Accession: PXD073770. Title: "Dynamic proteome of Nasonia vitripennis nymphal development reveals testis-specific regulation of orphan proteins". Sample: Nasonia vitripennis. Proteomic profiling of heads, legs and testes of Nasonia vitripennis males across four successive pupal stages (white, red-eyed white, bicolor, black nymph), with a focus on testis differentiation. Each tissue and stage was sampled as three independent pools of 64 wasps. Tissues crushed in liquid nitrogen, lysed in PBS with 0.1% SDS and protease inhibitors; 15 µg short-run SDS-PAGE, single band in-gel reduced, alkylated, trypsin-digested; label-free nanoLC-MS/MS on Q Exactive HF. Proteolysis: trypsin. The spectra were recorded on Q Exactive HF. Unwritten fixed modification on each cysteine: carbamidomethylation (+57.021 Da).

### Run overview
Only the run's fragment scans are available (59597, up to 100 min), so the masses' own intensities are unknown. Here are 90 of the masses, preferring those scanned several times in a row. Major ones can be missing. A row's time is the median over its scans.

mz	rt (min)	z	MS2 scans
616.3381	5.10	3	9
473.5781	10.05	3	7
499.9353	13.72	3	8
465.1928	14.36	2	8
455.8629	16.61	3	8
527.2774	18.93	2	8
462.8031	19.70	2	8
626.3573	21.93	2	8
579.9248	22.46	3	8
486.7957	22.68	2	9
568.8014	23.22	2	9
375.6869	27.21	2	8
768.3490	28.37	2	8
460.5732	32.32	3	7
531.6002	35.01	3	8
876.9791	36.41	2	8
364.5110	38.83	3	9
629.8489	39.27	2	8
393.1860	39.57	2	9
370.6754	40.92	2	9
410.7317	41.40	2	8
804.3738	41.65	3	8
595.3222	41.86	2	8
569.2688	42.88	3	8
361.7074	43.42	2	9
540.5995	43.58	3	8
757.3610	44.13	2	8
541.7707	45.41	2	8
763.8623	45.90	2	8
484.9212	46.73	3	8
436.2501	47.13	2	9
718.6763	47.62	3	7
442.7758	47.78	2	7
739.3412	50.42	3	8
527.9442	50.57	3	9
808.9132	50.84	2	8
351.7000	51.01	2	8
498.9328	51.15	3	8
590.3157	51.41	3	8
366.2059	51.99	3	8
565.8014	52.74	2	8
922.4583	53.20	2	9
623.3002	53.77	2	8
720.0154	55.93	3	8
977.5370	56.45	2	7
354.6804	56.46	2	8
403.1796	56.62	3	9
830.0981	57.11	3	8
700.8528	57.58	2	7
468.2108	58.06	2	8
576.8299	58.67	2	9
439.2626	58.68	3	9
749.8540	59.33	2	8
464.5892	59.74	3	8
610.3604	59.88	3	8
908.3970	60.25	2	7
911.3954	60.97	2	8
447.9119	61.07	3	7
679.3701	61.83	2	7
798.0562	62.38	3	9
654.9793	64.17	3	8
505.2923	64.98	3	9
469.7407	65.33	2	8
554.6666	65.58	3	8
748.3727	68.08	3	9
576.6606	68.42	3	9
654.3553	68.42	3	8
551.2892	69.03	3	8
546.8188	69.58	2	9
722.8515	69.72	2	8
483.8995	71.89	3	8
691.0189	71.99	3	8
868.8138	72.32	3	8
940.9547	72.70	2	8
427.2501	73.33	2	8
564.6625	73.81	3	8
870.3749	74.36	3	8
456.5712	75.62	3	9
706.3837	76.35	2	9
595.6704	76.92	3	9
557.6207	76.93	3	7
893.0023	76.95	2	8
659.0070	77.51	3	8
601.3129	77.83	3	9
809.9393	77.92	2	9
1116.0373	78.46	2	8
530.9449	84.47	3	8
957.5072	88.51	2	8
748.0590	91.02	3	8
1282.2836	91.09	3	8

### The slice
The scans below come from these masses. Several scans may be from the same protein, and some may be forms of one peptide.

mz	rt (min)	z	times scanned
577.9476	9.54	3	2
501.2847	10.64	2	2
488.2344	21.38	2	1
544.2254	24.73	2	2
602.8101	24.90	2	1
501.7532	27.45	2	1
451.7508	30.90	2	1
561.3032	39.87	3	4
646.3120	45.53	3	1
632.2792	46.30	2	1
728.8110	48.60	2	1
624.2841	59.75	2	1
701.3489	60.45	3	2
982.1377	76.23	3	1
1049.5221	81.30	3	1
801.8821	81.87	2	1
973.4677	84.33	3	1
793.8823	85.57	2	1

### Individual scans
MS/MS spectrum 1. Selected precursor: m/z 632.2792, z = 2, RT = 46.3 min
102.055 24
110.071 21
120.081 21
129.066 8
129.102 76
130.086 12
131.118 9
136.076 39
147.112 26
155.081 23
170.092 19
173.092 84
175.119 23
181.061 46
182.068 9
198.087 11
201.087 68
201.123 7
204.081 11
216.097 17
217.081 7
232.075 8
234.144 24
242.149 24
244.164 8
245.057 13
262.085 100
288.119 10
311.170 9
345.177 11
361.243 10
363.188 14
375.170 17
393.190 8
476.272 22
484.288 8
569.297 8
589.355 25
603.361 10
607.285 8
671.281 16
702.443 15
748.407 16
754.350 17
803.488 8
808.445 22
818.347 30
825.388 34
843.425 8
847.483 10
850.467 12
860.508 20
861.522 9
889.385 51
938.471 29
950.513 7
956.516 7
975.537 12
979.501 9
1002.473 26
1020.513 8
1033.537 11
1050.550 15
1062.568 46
Ion assignments:
120.081	imm. F
136.076	imm. Y
175.119	y1
198.087	b2-CH4SO
245.057	b2-NH3
262.085	b2
311.170	b3-CH4SO
375.170	b3
393.190	y3
607.285	y5-CH4SO
671.281	y5
754.350	y6-CH4SO
818.347	y6
825.388	y7-CH4SO
889.385	y7
938.471	y8-CH4SO
1002.473	y8
Putative IDs: {"NM(ox)IAFYDM(ox)AR": 0.99}
Likely interfering peptide: AESDGTILLESK, 2+, precursor 631.83. Ions: y1 147.112, b2 201.087, y2 234.144, b3 288.119, y3 363.188, y4 476.272, y5 589.355, y6 702.443, y7 803.488, y8 860.508, y9 975.537, y10 1062.568

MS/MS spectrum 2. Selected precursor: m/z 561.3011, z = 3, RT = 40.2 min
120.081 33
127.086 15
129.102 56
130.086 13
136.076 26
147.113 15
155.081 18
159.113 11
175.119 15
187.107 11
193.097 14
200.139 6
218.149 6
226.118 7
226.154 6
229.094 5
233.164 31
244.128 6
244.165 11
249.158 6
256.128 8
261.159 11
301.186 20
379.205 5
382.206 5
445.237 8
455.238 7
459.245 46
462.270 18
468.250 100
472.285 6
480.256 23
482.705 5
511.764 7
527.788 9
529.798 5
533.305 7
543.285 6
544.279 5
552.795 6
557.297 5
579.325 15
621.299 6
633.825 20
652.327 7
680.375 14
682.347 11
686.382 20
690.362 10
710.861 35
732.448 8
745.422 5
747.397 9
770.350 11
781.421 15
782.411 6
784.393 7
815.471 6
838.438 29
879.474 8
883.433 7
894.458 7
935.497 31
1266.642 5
Ion assignments: nothing assigned
Putative IDs: no confident match

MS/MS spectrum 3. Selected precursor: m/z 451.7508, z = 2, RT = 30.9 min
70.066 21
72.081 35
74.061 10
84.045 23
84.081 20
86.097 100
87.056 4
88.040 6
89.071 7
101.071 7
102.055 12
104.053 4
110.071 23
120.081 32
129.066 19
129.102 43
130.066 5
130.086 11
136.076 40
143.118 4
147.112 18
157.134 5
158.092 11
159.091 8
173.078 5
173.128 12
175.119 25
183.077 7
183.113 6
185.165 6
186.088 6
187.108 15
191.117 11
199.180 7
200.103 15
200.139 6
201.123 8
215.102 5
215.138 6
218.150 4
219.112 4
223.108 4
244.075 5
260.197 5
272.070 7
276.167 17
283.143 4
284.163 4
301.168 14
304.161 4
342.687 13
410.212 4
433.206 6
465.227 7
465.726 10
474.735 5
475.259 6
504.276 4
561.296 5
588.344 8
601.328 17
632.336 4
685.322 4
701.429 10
Ion assignments:
70.066	imm. P
74.061	imm. T
86.097	imm. L/I
88.040	imm. D
158.092	y1-NH3
173.128	a2
175.119	y1
183.113	b2-H2O
201.123	b2
276.167	y2
284.163	b3-H2O
301.168	y5²⁺
342.687	y6-H2O²⁺
504.276	y4
601.328	y5
Putative IDs: {"ISTPIDTR": 0.50, "SITPDITR": 0.45}

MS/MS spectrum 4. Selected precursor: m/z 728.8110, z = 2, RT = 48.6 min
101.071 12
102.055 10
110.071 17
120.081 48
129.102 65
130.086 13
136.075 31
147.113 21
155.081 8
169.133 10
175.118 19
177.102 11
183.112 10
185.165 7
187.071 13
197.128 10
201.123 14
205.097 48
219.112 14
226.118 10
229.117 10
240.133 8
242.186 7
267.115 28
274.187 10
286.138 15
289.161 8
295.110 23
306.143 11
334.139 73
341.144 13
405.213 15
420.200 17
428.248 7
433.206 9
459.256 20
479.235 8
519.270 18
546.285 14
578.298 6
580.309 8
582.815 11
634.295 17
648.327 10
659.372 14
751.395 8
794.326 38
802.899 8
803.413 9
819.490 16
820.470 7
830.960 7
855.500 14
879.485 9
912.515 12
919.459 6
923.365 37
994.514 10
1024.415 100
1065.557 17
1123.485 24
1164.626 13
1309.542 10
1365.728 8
Ion assignments:
102.055	imm. E
120.081	imm. F
175.118	y1
177.102	a2
183.112	VT-H2O internal
187.071	GE internal
201.123	VT internal
205.097	b2
229.117	EV internal
286.138	GEV internal
289.161	y2
306.143	a3
334.139	b3
405.213	a4
420.200	y3
433.206	b4
519.270	y4
634.295	y5
794.326	y6
923.365	y7
1024.415	y8
1123.485	y9
1309.542	y11
Putative IDs: {"FGEVTECDVMNR": 0.99}
Likely interfering peptide: LKVNAGHVPGADLGPVISPQSK, 3+, precursor 728.74. Ions: y1 147.113, b2 242.186, y4 459.256, y5 546.285, y6 659.372, y9 912.515, y14 1365.728

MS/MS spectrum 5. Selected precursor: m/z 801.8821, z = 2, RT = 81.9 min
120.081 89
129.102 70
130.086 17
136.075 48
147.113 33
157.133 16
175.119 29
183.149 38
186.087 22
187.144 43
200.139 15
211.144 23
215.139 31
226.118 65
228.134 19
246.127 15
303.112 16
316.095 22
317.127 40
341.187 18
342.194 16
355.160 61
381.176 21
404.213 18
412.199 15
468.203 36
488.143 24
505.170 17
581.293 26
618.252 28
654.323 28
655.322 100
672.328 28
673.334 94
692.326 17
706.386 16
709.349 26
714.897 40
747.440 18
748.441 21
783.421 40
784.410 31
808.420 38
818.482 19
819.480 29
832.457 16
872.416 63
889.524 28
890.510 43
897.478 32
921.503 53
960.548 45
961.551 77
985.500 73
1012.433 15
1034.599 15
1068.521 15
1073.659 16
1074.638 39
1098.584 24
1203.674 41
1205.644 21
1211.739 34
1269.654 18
Ion assignments:
129.102	y1-H2O
130.086	y1-NH3
136.075	imm. Y
147.113	y1
303.112	MGN internal
316.095	b3-H2O
381.176	y3
404.213	y4-CH4SO
488.143	b5-NH3
505.170	b5
581.293	y5
618.252	b6
692.326	y6-NH3
709.349	y6
808.420	y7-CH4SO
872.416	y7
921.503	y8-CH4SO
985.500	y8
1098.584	y9
1205.644	y11-CH4SO
1269.654	y11
Putative IDs: {"DSMGNILYQLSSM(ox)K": 0.99}

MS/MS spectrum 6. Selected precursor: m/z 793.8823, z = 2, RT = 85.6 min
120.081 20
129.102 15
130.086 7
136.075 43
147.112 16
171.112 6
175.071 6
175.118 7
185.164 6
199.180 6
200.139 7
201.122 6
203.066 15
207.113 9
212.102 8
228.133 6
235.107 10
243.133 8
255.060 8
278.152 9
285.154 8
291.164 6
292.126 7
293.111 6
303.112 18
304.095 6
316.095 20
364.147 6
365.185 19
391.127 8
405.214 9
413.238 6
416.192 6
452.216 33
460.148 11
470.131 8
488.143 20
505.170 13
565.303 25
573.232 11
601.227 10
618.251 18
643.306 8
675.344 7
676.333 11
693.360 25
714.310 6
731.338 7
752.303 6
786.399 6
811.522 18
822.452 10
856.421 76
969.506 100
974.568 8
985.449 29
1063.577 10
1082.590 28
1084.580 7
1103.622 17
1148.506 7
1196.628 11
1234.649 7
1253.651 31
Relative to scan 5, the neutral mass is about 16.00 Da lighter. The peaks in common include scan 5's b5, b6 and y1. Moved by the same mass: that scan's y3 to 365.185, y5 to 565.303, y6 to 693.360, y7 to 856.421, y8 to 969.506.
Ion assignments:
129.102	y1-H2O
130.086	y1-NH3
136.075	imm. Y
147.112	y1
175.071	a2
200.139	NI-CO internal
201.122	LS internal
203.066	b2
228.133	NI internal
278.152	y2
285.154	GNI internal
292.126	YQ internal
303.112	MGN internal
316.095	b3-H2O
365.185	y3
391.127	b4
405.214	LYQ internal
416.192	MGNI internal
452.216	y4
488.143	b5-NH3
505.170	b5
565.303	y5
601.227	b6-NH3
618.251	b6
675.344	y6-H2O
676.333	y6-NH3
693.360	y6
714.310	b7-NH3
731.338	b7
856.421	y7
969.506	y8
1082.590	y9
1196.628	y10
1253.651	y11
Putative IDs: {"DSMGNILYQLSSMK": 0.99}
Likely interfering peptide: FIRLPAIYEMYPNMFFDSK, 3+, precursor 794.73. Ions: y5 643.306, b7 811.522, y8 985.449, b9 1103.622, y9 1148.506

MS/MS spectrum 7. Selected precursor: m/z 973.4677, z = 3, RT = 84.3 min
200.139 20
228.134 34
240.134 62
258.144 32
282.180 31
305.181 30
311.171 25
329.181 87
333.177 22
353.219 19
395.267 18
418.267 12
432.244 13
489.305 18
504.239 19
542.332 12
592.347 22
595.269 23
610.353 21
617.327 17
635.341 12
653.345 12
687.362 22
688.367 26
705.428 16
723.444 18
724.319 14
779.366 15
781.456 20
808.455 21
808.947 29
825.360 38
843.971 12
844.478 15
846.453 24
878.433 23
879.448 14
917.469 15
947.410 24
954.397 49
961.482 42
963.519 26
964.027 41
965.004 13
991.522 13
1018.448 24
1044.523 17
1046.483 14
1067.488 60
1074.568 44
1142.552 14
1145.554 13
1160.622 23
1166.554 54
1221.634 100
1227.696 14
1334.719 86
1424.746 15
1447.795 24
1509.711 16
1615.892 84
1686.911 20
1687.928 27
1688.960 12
Ion assignments:
240.134	b3-H2O
258.144	b3
282.180	IAP internal
333.177	y3
353.219	IAPA internal
504.239	b5-H2O
595.269	y5
617.327	b6-H2O
635.341	b6
688.367	b7-H2O
724.319	y6
825.360	y7
954.397	y8
1067.488	y9
1166.554	y10
1509.711	y13
Putative IDs: {"GTVTYIAPAGN(deam)YTVEDVVLETEFDGEK": 0.60, "GTVTYIAPAGNYTVEDVVLETEFDGEK at M+1": 0.30}

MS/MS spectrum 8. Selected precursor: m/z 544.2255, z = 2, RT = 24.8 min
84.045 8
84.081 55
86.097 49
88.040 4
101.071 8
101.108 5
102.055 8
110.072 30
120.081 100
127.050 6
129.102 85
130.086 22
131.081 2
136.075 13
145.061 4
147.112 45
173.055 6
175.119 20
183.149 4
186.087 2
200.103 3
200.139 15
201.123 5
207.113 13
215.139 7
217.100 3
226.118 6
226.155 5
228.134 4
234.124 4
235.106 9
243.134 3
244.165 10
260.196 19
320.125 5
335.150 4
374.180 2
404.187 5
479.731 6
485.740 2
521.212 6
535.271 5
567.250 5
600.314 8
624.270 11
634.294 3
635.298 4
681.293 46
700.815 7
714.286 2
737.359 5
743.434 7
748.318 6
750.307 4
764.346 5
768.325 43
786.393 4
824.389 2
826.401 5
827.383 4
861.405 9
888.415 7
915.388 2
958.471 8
Ion assignments:
88.040	imm. D
120.081	imm. F
136.075	imm. Y
145.061	a2
173.055	b2
175.119	y1
320.125	b3
404.187	y3
567.250	y4
624.270	y5
681.293	y6
750.307	y7-H2O
768.325	y7
915.388	y8
Putative IDs: {"GDFSGGYNDR": 0.99}

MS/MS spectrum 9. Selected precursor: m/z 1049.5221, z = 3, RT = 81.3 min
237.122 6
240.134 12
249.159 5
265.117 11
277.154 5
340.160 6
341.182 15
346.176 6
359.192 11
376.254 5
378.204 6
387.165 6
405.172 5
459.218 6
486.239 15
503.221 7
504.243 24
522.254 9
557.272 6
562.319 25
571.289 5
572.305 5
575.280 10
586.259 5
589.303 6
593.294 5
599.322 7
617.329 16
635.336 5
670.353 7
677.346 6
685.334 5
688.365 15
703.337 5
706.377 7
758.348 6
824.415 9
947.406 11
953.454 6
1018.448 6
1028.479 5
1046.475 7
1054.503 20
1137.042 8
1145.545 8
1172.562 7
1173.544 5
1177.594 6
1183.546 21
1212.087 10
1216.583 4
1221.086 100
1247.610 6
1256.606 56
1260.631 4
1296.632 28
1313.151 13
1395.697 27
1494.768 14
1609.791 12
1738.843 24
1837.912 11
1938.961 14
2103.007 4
Ion assignments:
237.122	TY-CO internal
240.134	b3-H2O
249.159	YI-CO internal
265.117	TY internal
277.154	YI internal
340.160	PAGN internal
341.182	b4-H2O
359.192	b4
376.254	y3
378.204	TYI internal
503.221	PAGNY internal
504.243	b5-H2O
522.254	b5
562.319	y5
617.329	b6-H2O
635.336	b6
677.346	y6
688.365	b7-H2O
706.377	b7
824.415	y7
953.454	y8
1054.503	y9
1137.042	y20²⁺
1172.562	y21²⁺
1183.546	y10
1212.087	y22-H2O²⁺
1221.086	y22²⁺
1247.610	y23-H2O²⁺
1256.606	y23²⁺
1296.632	y11
1313.151	y24²⁺
1395.697	y12
1494.768	y13
1609.791	y14
1738.843	y15
1837.912	y16
1938.961	y17
Putative IDs: {"GTVTYIAPAGNYTVEDVVLETEFDGEKTK": 0.99}

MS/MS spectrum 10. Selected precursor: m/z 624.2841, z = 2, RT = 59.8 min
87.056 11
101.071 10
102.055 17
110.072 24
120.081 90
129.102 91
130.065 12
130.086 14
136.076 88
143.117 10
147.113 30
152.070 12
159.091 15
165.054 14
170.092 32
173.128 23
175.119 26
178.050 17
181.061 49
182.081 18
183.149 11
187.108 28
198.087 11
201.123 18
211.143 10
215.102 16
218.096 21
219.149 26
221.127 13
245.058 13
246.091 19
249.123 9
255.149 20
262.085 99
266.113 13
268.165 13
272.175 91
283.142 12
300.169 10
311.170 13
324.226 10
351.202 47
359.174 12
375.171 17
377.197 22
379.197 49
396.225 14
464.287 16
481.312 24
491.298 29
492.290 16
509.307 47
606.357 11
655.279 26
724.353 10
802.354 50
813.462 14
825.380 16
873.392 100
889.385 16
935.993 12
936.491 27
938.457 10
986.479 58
Against scan 1, this peptide measures about 15.99 Da lighter. Recurring here: scan 1's b2, b3 and y1. Shifted by that mass: that scan's y3 to 377.197, y6 to 802.354, y7 to 873.392, y8 to 986.479.
Ion assignments:
87.056	a1
120.081	imm. F
136.076	imm. Y
175.119	y1
198.087	b2-CH4SO
245.058	b2-NH3
262.085	b2
311.170	b3-CH4SO
375.171	b3
377.197	y3
802.354	y6
873.392	y7
986.479	y8
Putative IDs: {"NM(ox)IAFYDMAR": 0.99}

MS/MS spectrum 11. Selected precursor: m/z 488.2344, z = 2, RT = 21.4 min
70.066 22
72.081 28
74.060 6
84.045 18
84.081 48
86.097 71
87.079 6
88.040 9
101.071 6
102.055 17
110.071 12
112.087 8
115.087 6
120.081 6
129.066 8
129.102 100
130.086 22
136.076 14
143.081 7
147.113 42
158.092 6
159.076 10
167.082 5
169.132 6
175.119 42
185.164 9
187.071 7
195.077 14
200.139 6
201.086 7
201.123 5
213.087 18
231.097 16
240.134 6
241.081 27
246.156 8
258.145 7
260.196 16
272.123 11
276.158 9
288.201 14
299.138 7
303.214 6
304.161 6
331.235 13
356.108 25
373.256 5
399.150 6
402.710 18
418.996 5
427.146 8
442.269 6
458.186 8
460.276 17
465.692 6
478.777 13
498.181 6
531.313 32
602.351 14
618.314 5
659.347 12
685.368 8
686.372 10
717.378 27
Ion assignments:
84.045	imm. E-H2O
84.081	imm. K-NH3
86.097	imm. L/I
88.040	imm. D
102.055	a1
129.102	y1-H2O
130.086	y1-NH3
147.113	y1
231.097	a2
241.081	b2-H2O
260.196	y2
272.123	AAE internal
331.235	y3
356.108	b3-H2O
427.146	b4-H2O
442.269	y4-H2O
460.276	y4
498.181	b5-H2O
531.313	y5
602.351	y6
717.378	y7
Putative IDs: {"EEDAAEAIK": 0.99}

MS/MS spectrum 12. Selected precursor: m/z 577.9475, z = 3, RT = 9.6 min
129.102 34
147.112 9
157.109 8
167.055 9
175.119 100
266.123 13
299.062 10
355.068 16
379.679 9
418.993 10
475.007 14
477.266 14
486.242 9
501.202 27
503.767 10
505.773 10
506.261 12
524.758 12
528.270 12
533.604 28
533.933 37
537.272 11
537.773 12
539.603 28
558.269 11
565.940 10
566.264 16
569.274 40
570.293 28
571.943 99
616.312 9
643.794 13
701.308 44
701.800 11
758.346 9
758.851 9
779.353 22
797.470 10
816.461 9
Ion assignments:
157.109	y1-H2O
175.119	y1
379.679	b7²⁺
501.202	b5
539.603	y14³⁺
571.943	precursor-H2O³⁺
616.312	y10²⁺
643.794	b12²⁺
701.308	b13²⁺
758.346	b7
779.353	b14²⁺
Putative IDs: {"DGGRDTRPGPYNDRR": 0.90}

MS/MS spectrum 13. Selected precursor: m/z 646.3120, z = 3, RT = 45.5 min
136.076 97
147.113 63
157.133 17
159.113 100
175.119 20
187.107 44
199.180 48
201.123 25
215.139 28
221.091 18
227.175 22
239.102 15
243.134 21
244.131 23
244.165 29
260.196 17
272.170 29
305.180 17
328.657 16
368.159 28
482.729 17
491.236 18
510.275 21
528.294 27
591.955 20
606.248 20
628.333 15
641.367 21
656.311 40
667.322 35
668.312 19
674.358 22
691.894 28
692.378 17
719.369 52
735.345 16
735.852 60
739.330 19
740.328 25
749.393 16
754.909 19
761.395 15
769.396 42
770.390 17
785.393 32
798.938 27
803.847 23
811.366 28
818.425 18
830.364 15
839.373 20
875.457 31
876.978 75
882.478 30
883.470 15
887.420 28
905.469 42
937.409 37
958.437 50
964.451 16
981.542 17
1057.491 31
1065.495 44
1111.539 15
Ion assignments:
136.076	imm. Y
147.113	y1
221.091	b2
260.196	y2
368.159	b3
591.955	y16³⁺
667.322	y12²⁺
735.852	y13²⁺
739.330	b13²⁺
785.393	y14²⁺
803.847	b14²⁺
830.364	b15-H2O²⁺
839.373	b15²⁺
887.420	y16²⁺
958.437	y9-NH3
Putative IDs: {"YGFVHMAREEDAAEAIK": 0.99}

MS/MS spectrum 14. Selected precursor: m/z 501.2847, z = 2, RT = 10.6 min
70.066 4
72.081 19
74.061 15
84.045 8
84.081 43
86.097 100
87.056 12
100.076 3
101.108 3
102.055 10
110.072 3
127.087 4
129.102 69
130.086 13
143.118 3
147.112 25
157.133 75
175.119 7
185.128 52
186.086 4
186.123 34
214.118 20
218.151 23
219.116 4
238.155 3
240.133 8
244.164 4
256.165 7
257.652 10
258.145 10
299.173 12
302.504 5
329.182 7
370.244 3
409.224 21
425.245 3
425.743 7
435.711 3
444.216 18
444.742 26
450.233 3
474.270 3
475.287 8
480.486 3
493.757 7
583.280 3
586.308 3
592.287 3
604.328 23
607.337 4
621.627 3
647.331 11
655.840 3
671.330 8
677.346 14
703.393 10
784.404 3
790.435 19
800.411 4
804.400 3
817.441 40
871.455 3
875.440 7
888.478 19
Ion assignments:
72.081	imm. V
84.045	imm. E-H2O
84.081	imm. K-NH3
86.097	imm. L/I
87.056	imm. N
101.108	imm. K
102.055	imm. E
129.102	y1-H2O
130.086	y1-NH3
147.112	y1
157.133	a2
185.128	b2
186.086	AN internal
186.123	NV-CO internal
214.118	NV internal
218.151	y2
240.133	EK-H2O internal
258.145	EK internal
299.173	b3
329.182	y3-H2O
409.224	y7²⁺
444.742	y8²⁺
475.287	y4
604.328	y5
703.393	y6
800.411	y7-NH3
817.441	y7
871.455	y8-NH3
888.478	y8
Putative IDs: {"IANVEKEAK": 0.99}

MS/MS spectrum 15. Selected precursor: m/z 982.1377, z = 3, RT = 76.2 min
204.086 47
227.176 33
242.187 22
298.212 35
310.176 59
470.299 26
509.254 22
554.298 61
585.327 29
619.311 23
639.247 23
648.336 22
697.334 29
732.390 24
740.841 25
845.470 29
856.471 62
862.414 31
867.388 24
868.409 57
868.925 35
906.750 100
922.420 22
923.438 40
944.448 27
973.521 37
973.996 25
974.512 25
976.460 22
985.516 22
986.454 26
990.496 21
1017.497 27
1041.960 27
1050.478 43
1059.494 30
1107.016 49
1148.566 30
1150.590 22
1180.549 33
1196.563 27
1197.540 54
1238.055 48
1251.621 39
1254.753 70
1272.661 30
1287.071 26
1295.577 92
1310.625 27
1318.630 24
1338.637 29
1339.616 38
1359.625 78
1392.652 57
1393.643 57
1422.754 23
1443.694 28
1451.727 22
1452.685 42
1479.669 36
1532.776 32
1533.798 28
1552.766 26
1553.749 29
Ion assignments:
227.176	b2
242.187	LK internal
310.176	y2
470.299	b4
509.254	y7²⁺
554.298	y4
585.327	b5
732.390	b6
845.470	b7
906.750	y21³⁺
922.420	y14²⁺
944.448	y22³⁺
973.521	b8
976.460	precursor-NH3³⁺
986.454	y15²⁺
1017.497	y7
1041.960	y16-NH3²⁺
1050.478	y16²⁺
1107.016	y17²⁺
1180.549	y18²⁺
1238.055	y19²⁺
1287.071	y20-NH3²⁺
1295.577	y9
1359.625	y21²⁺
1392.652	y10
1479.669	y11
1552.766	b13
Putative IDs: {"LLKDDFLQQNSYSPYDRFCPFYK": 0.99}

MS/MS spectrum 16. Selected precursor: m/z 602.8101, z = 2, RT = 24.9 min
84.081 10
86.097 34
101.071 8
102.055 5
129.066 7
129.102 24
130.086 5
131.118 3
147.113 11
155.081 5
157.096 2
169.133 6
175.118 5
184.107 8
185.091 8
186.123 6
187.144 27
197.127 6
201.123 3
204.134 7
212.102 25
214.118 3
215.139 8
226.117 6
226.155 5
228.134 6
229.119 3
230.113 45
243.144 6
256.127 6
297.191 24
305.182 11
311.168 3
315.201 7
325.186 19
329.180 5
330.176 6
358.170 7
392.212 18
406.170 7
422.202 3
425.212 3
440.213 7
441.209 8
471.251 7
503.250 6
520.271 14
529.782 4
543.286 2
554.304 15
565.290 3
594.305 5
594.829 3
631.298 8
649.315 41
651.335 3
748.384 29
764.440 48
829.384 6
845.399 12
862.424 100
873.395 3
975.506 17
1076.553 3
Ion assignments:
84.081	imm. K-NH3
86.097	imm. L/I
101.071	a2
102.055	imm. E
129.066	b2
129.102	y1-H2O
130.086	y1-NH3
147.113	y1
186.123	y2-H2O
187.144	TI-CO internal
197.127	TI-H2O internal
201.123	VE-CO internal
204.134	y2
212.102	b3-H2O
214.118	NV internal
215.139	TI internal
228.134	IN internal
229.119	VE internal
230.113	b3
305.182	y3
311.168	TIN-H2O internal
325.186	b4-H2O
329.180	TIN internal
392.212	y4
440.213	b5-NH3
503.250	y5-NH3
520.271	y5
529.782	y10-H2O²⁺
565.290	y11-H2O²⁺
631.298	y6-H2O
649.315	y6
748.384	y7
845.399	y8-NH3
862.424	y8
975.506	y9
1076.553	y10
Putative IDs: {"GATINVEQSTGK": 0.99}
Likely interfering peptide: GPTGQPLPPANR, 2+, precursor 602.83. Ions: b2 155.081, y1 175.118, b3 256.127, b5 441.209, y5 554.304, y7 764.440

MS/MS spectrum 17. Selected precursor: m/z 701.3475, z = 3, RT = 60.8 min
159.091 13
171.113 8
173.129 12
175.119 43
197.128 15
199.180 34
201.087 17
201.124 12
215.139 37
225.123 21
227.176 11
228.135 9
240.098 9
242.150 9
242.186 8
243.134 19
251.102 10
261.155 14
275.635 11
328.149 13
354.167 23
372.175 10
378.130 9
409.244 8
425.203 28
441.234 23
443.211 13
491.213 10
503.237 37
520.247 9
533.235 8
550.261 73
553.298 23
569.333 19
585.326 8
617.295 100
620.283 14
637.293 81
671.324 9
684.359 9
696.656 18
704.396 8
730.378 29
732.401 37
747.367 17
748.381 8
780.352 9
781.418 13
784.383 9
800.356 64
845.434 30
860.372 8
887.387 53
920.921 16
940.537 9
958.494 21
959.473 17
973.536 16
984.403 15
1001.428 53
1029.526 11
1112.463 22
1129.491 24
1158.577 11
Relative to scan 15, the neutral mass is about 842.37 Da lighter. Shared peaks include that scan's b2, b5 and b8. Shifted by that mass: scan 15's y11 to 637.293 (y5 here).
Ion assignments:
175.119	y1
199.180	a2
227.176	b2
242.150	LQ internal
242.186	LK internal
251.102	SY internal
275.635	y4²⁺
378.130	DDF internal
491.213	DDFL internal
533.235	y4-NH3
550.261	y4
585.326	b5
637.293	y5
800.356	y6
887.387	y7
973.536	b8
984.403	y8-NH3
1001.428	y8
1112.463	y9-NH3
1129.491	y9
Putative IDs: {"LLKDDFLQQNSYSPYDR": 0.99}
Likely interfering peptide: EIEALDLPPM(ox)EK, 2+, precursor 700.85. Ions: b2 243.134, b3 372.175, b4 443.211, y4 520.247, y5 617.295, b6 671.324, y6 730.378, y8 958.494, y9 1029.526, y10 1158.577

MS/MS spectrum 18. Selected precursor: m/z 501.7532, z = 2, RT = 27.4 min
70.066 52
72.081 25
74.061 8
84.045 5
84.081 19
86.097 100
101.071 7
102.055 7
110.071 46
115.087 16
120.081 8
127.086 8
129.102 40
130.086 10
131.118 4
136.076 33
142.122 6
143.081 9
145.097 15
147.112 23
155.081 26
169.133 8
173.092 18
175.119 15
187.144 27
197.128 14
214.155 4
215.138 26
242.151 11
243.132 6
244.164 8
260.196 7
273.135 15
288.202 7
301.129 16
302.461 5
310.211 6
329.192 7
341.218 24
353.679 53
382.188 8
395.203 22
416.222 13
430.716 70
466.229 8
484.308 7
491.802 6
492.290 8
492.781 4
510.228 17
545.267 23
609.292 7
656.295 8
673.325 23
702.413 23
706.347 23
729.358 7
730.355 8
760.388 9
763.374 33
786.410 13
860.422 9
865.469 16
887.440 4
Ion assignments:
70.066	imm. P
72.081	imm. V
115.087	a2
136.076	imm. Y
143.081	b2
175.119	y1
353.679	y6²⁺
382.188	y7²⁺
395.203	y3
430.716	y8²⁺
466.229	y9²⁺
510.228	y4
609.292	y5
706.347	y6
763.374	y7
860.422	y8
Putative IDs: {"AAPGPVDYGR": 0.99}

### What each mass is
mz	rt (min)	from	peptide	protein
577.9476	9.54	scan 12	DGGRDTRPGPYNDRR	RRM domain-containing protein (A0A7M7QR68)
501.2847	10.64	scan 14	IANVEKEAK	H(+)-transporting two-sector ATPase (A0A7M7GEF0)
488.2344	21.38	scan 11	EEDAAEAIK	RRM domain-containing protein (A0A7M7QR68)
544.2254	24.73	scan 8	GDFSGGYNDR	RRM domain-containing protein (A0A7M7QR68)
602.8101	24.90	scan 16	GATINVEQSTGK	RRM domain-containing protein (A0A7M7QR68)
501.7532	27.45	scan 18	AAPGPVDYGR	RRM domain-containing protein (A0A7M7QR68)
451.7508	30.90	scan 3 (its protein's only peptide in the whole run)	ISTPIDTR (uncertain)	Uncharacterized protein (A0A7M7Q4H4), if the peptide is right (rests on one peptide)
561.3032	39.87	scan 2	unassigned	-
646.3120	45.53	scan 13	YGFVHMAREEDAAEAIK	RRM domain-containing protein (A0A7M7QR68)
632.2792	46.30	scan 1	NM(ox)IAFYDM(ox)AR	H(+)-transporting two-sector ATPase (A0A7M7GEF0)
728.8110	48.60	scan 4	FGEVTECDVMNR	RRM domain-containing protein (A0A7M7QR68)
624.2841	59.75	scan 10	NM(ox)IAFYDMAR	H(+)-transporting two-sector ATPase (A0A7M7GEF0)
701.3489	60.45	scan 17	LLKDDFLQQNSYSPYDR	H(+)-transporting two-sector ATPase (A0A7M7GEF0)
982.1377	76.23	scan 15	LLKDDFLQQNSYSPYDRFCPFYK	H(+)-transporting two-sector ATPase (A0A7M7GEF0)
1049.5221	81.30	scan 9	GTVTYIAPAGNYTVEDVVLETEFDGEKTK	H(+)-transporting two-sector ATPase (A0A7M7GEF0)
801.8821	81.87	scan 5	DSMGNILYQLSSM(ox)K	H(+)-transporting two-sector ATPase (A0A7M7GEF0)
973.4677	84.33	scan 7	GTVTYIAPAGN(deam)YTVEDVVLETEFDGEK (uncertain)	H(+)-transporting two-sector ATPase (A0A7M7GEF0)
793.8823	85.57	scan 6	DSMGNILYQLSSMK	H(+)-transporting two-sector ATPase (A0A7M7GEF0)

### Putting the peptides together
- Scans 1, 5, 6, 7, 9, 10, 14, 15 and 17: 7 peptides of H(+)-transporting two-sector ATPase (100121100, A0A7M7GEF0). These scans cover residues 6-14, 170-198, 510-532, 539-548 and 568-581 of its 613 residues.
- Scans 4, 8, 11, 12, 13, 16 and 18: 7 peptides of RRM domain-containing protein (A0A7M7QR68). These scans cover residues 38-66, 75-86, 107-121, 154-163 and 253-262 of its 384 residues.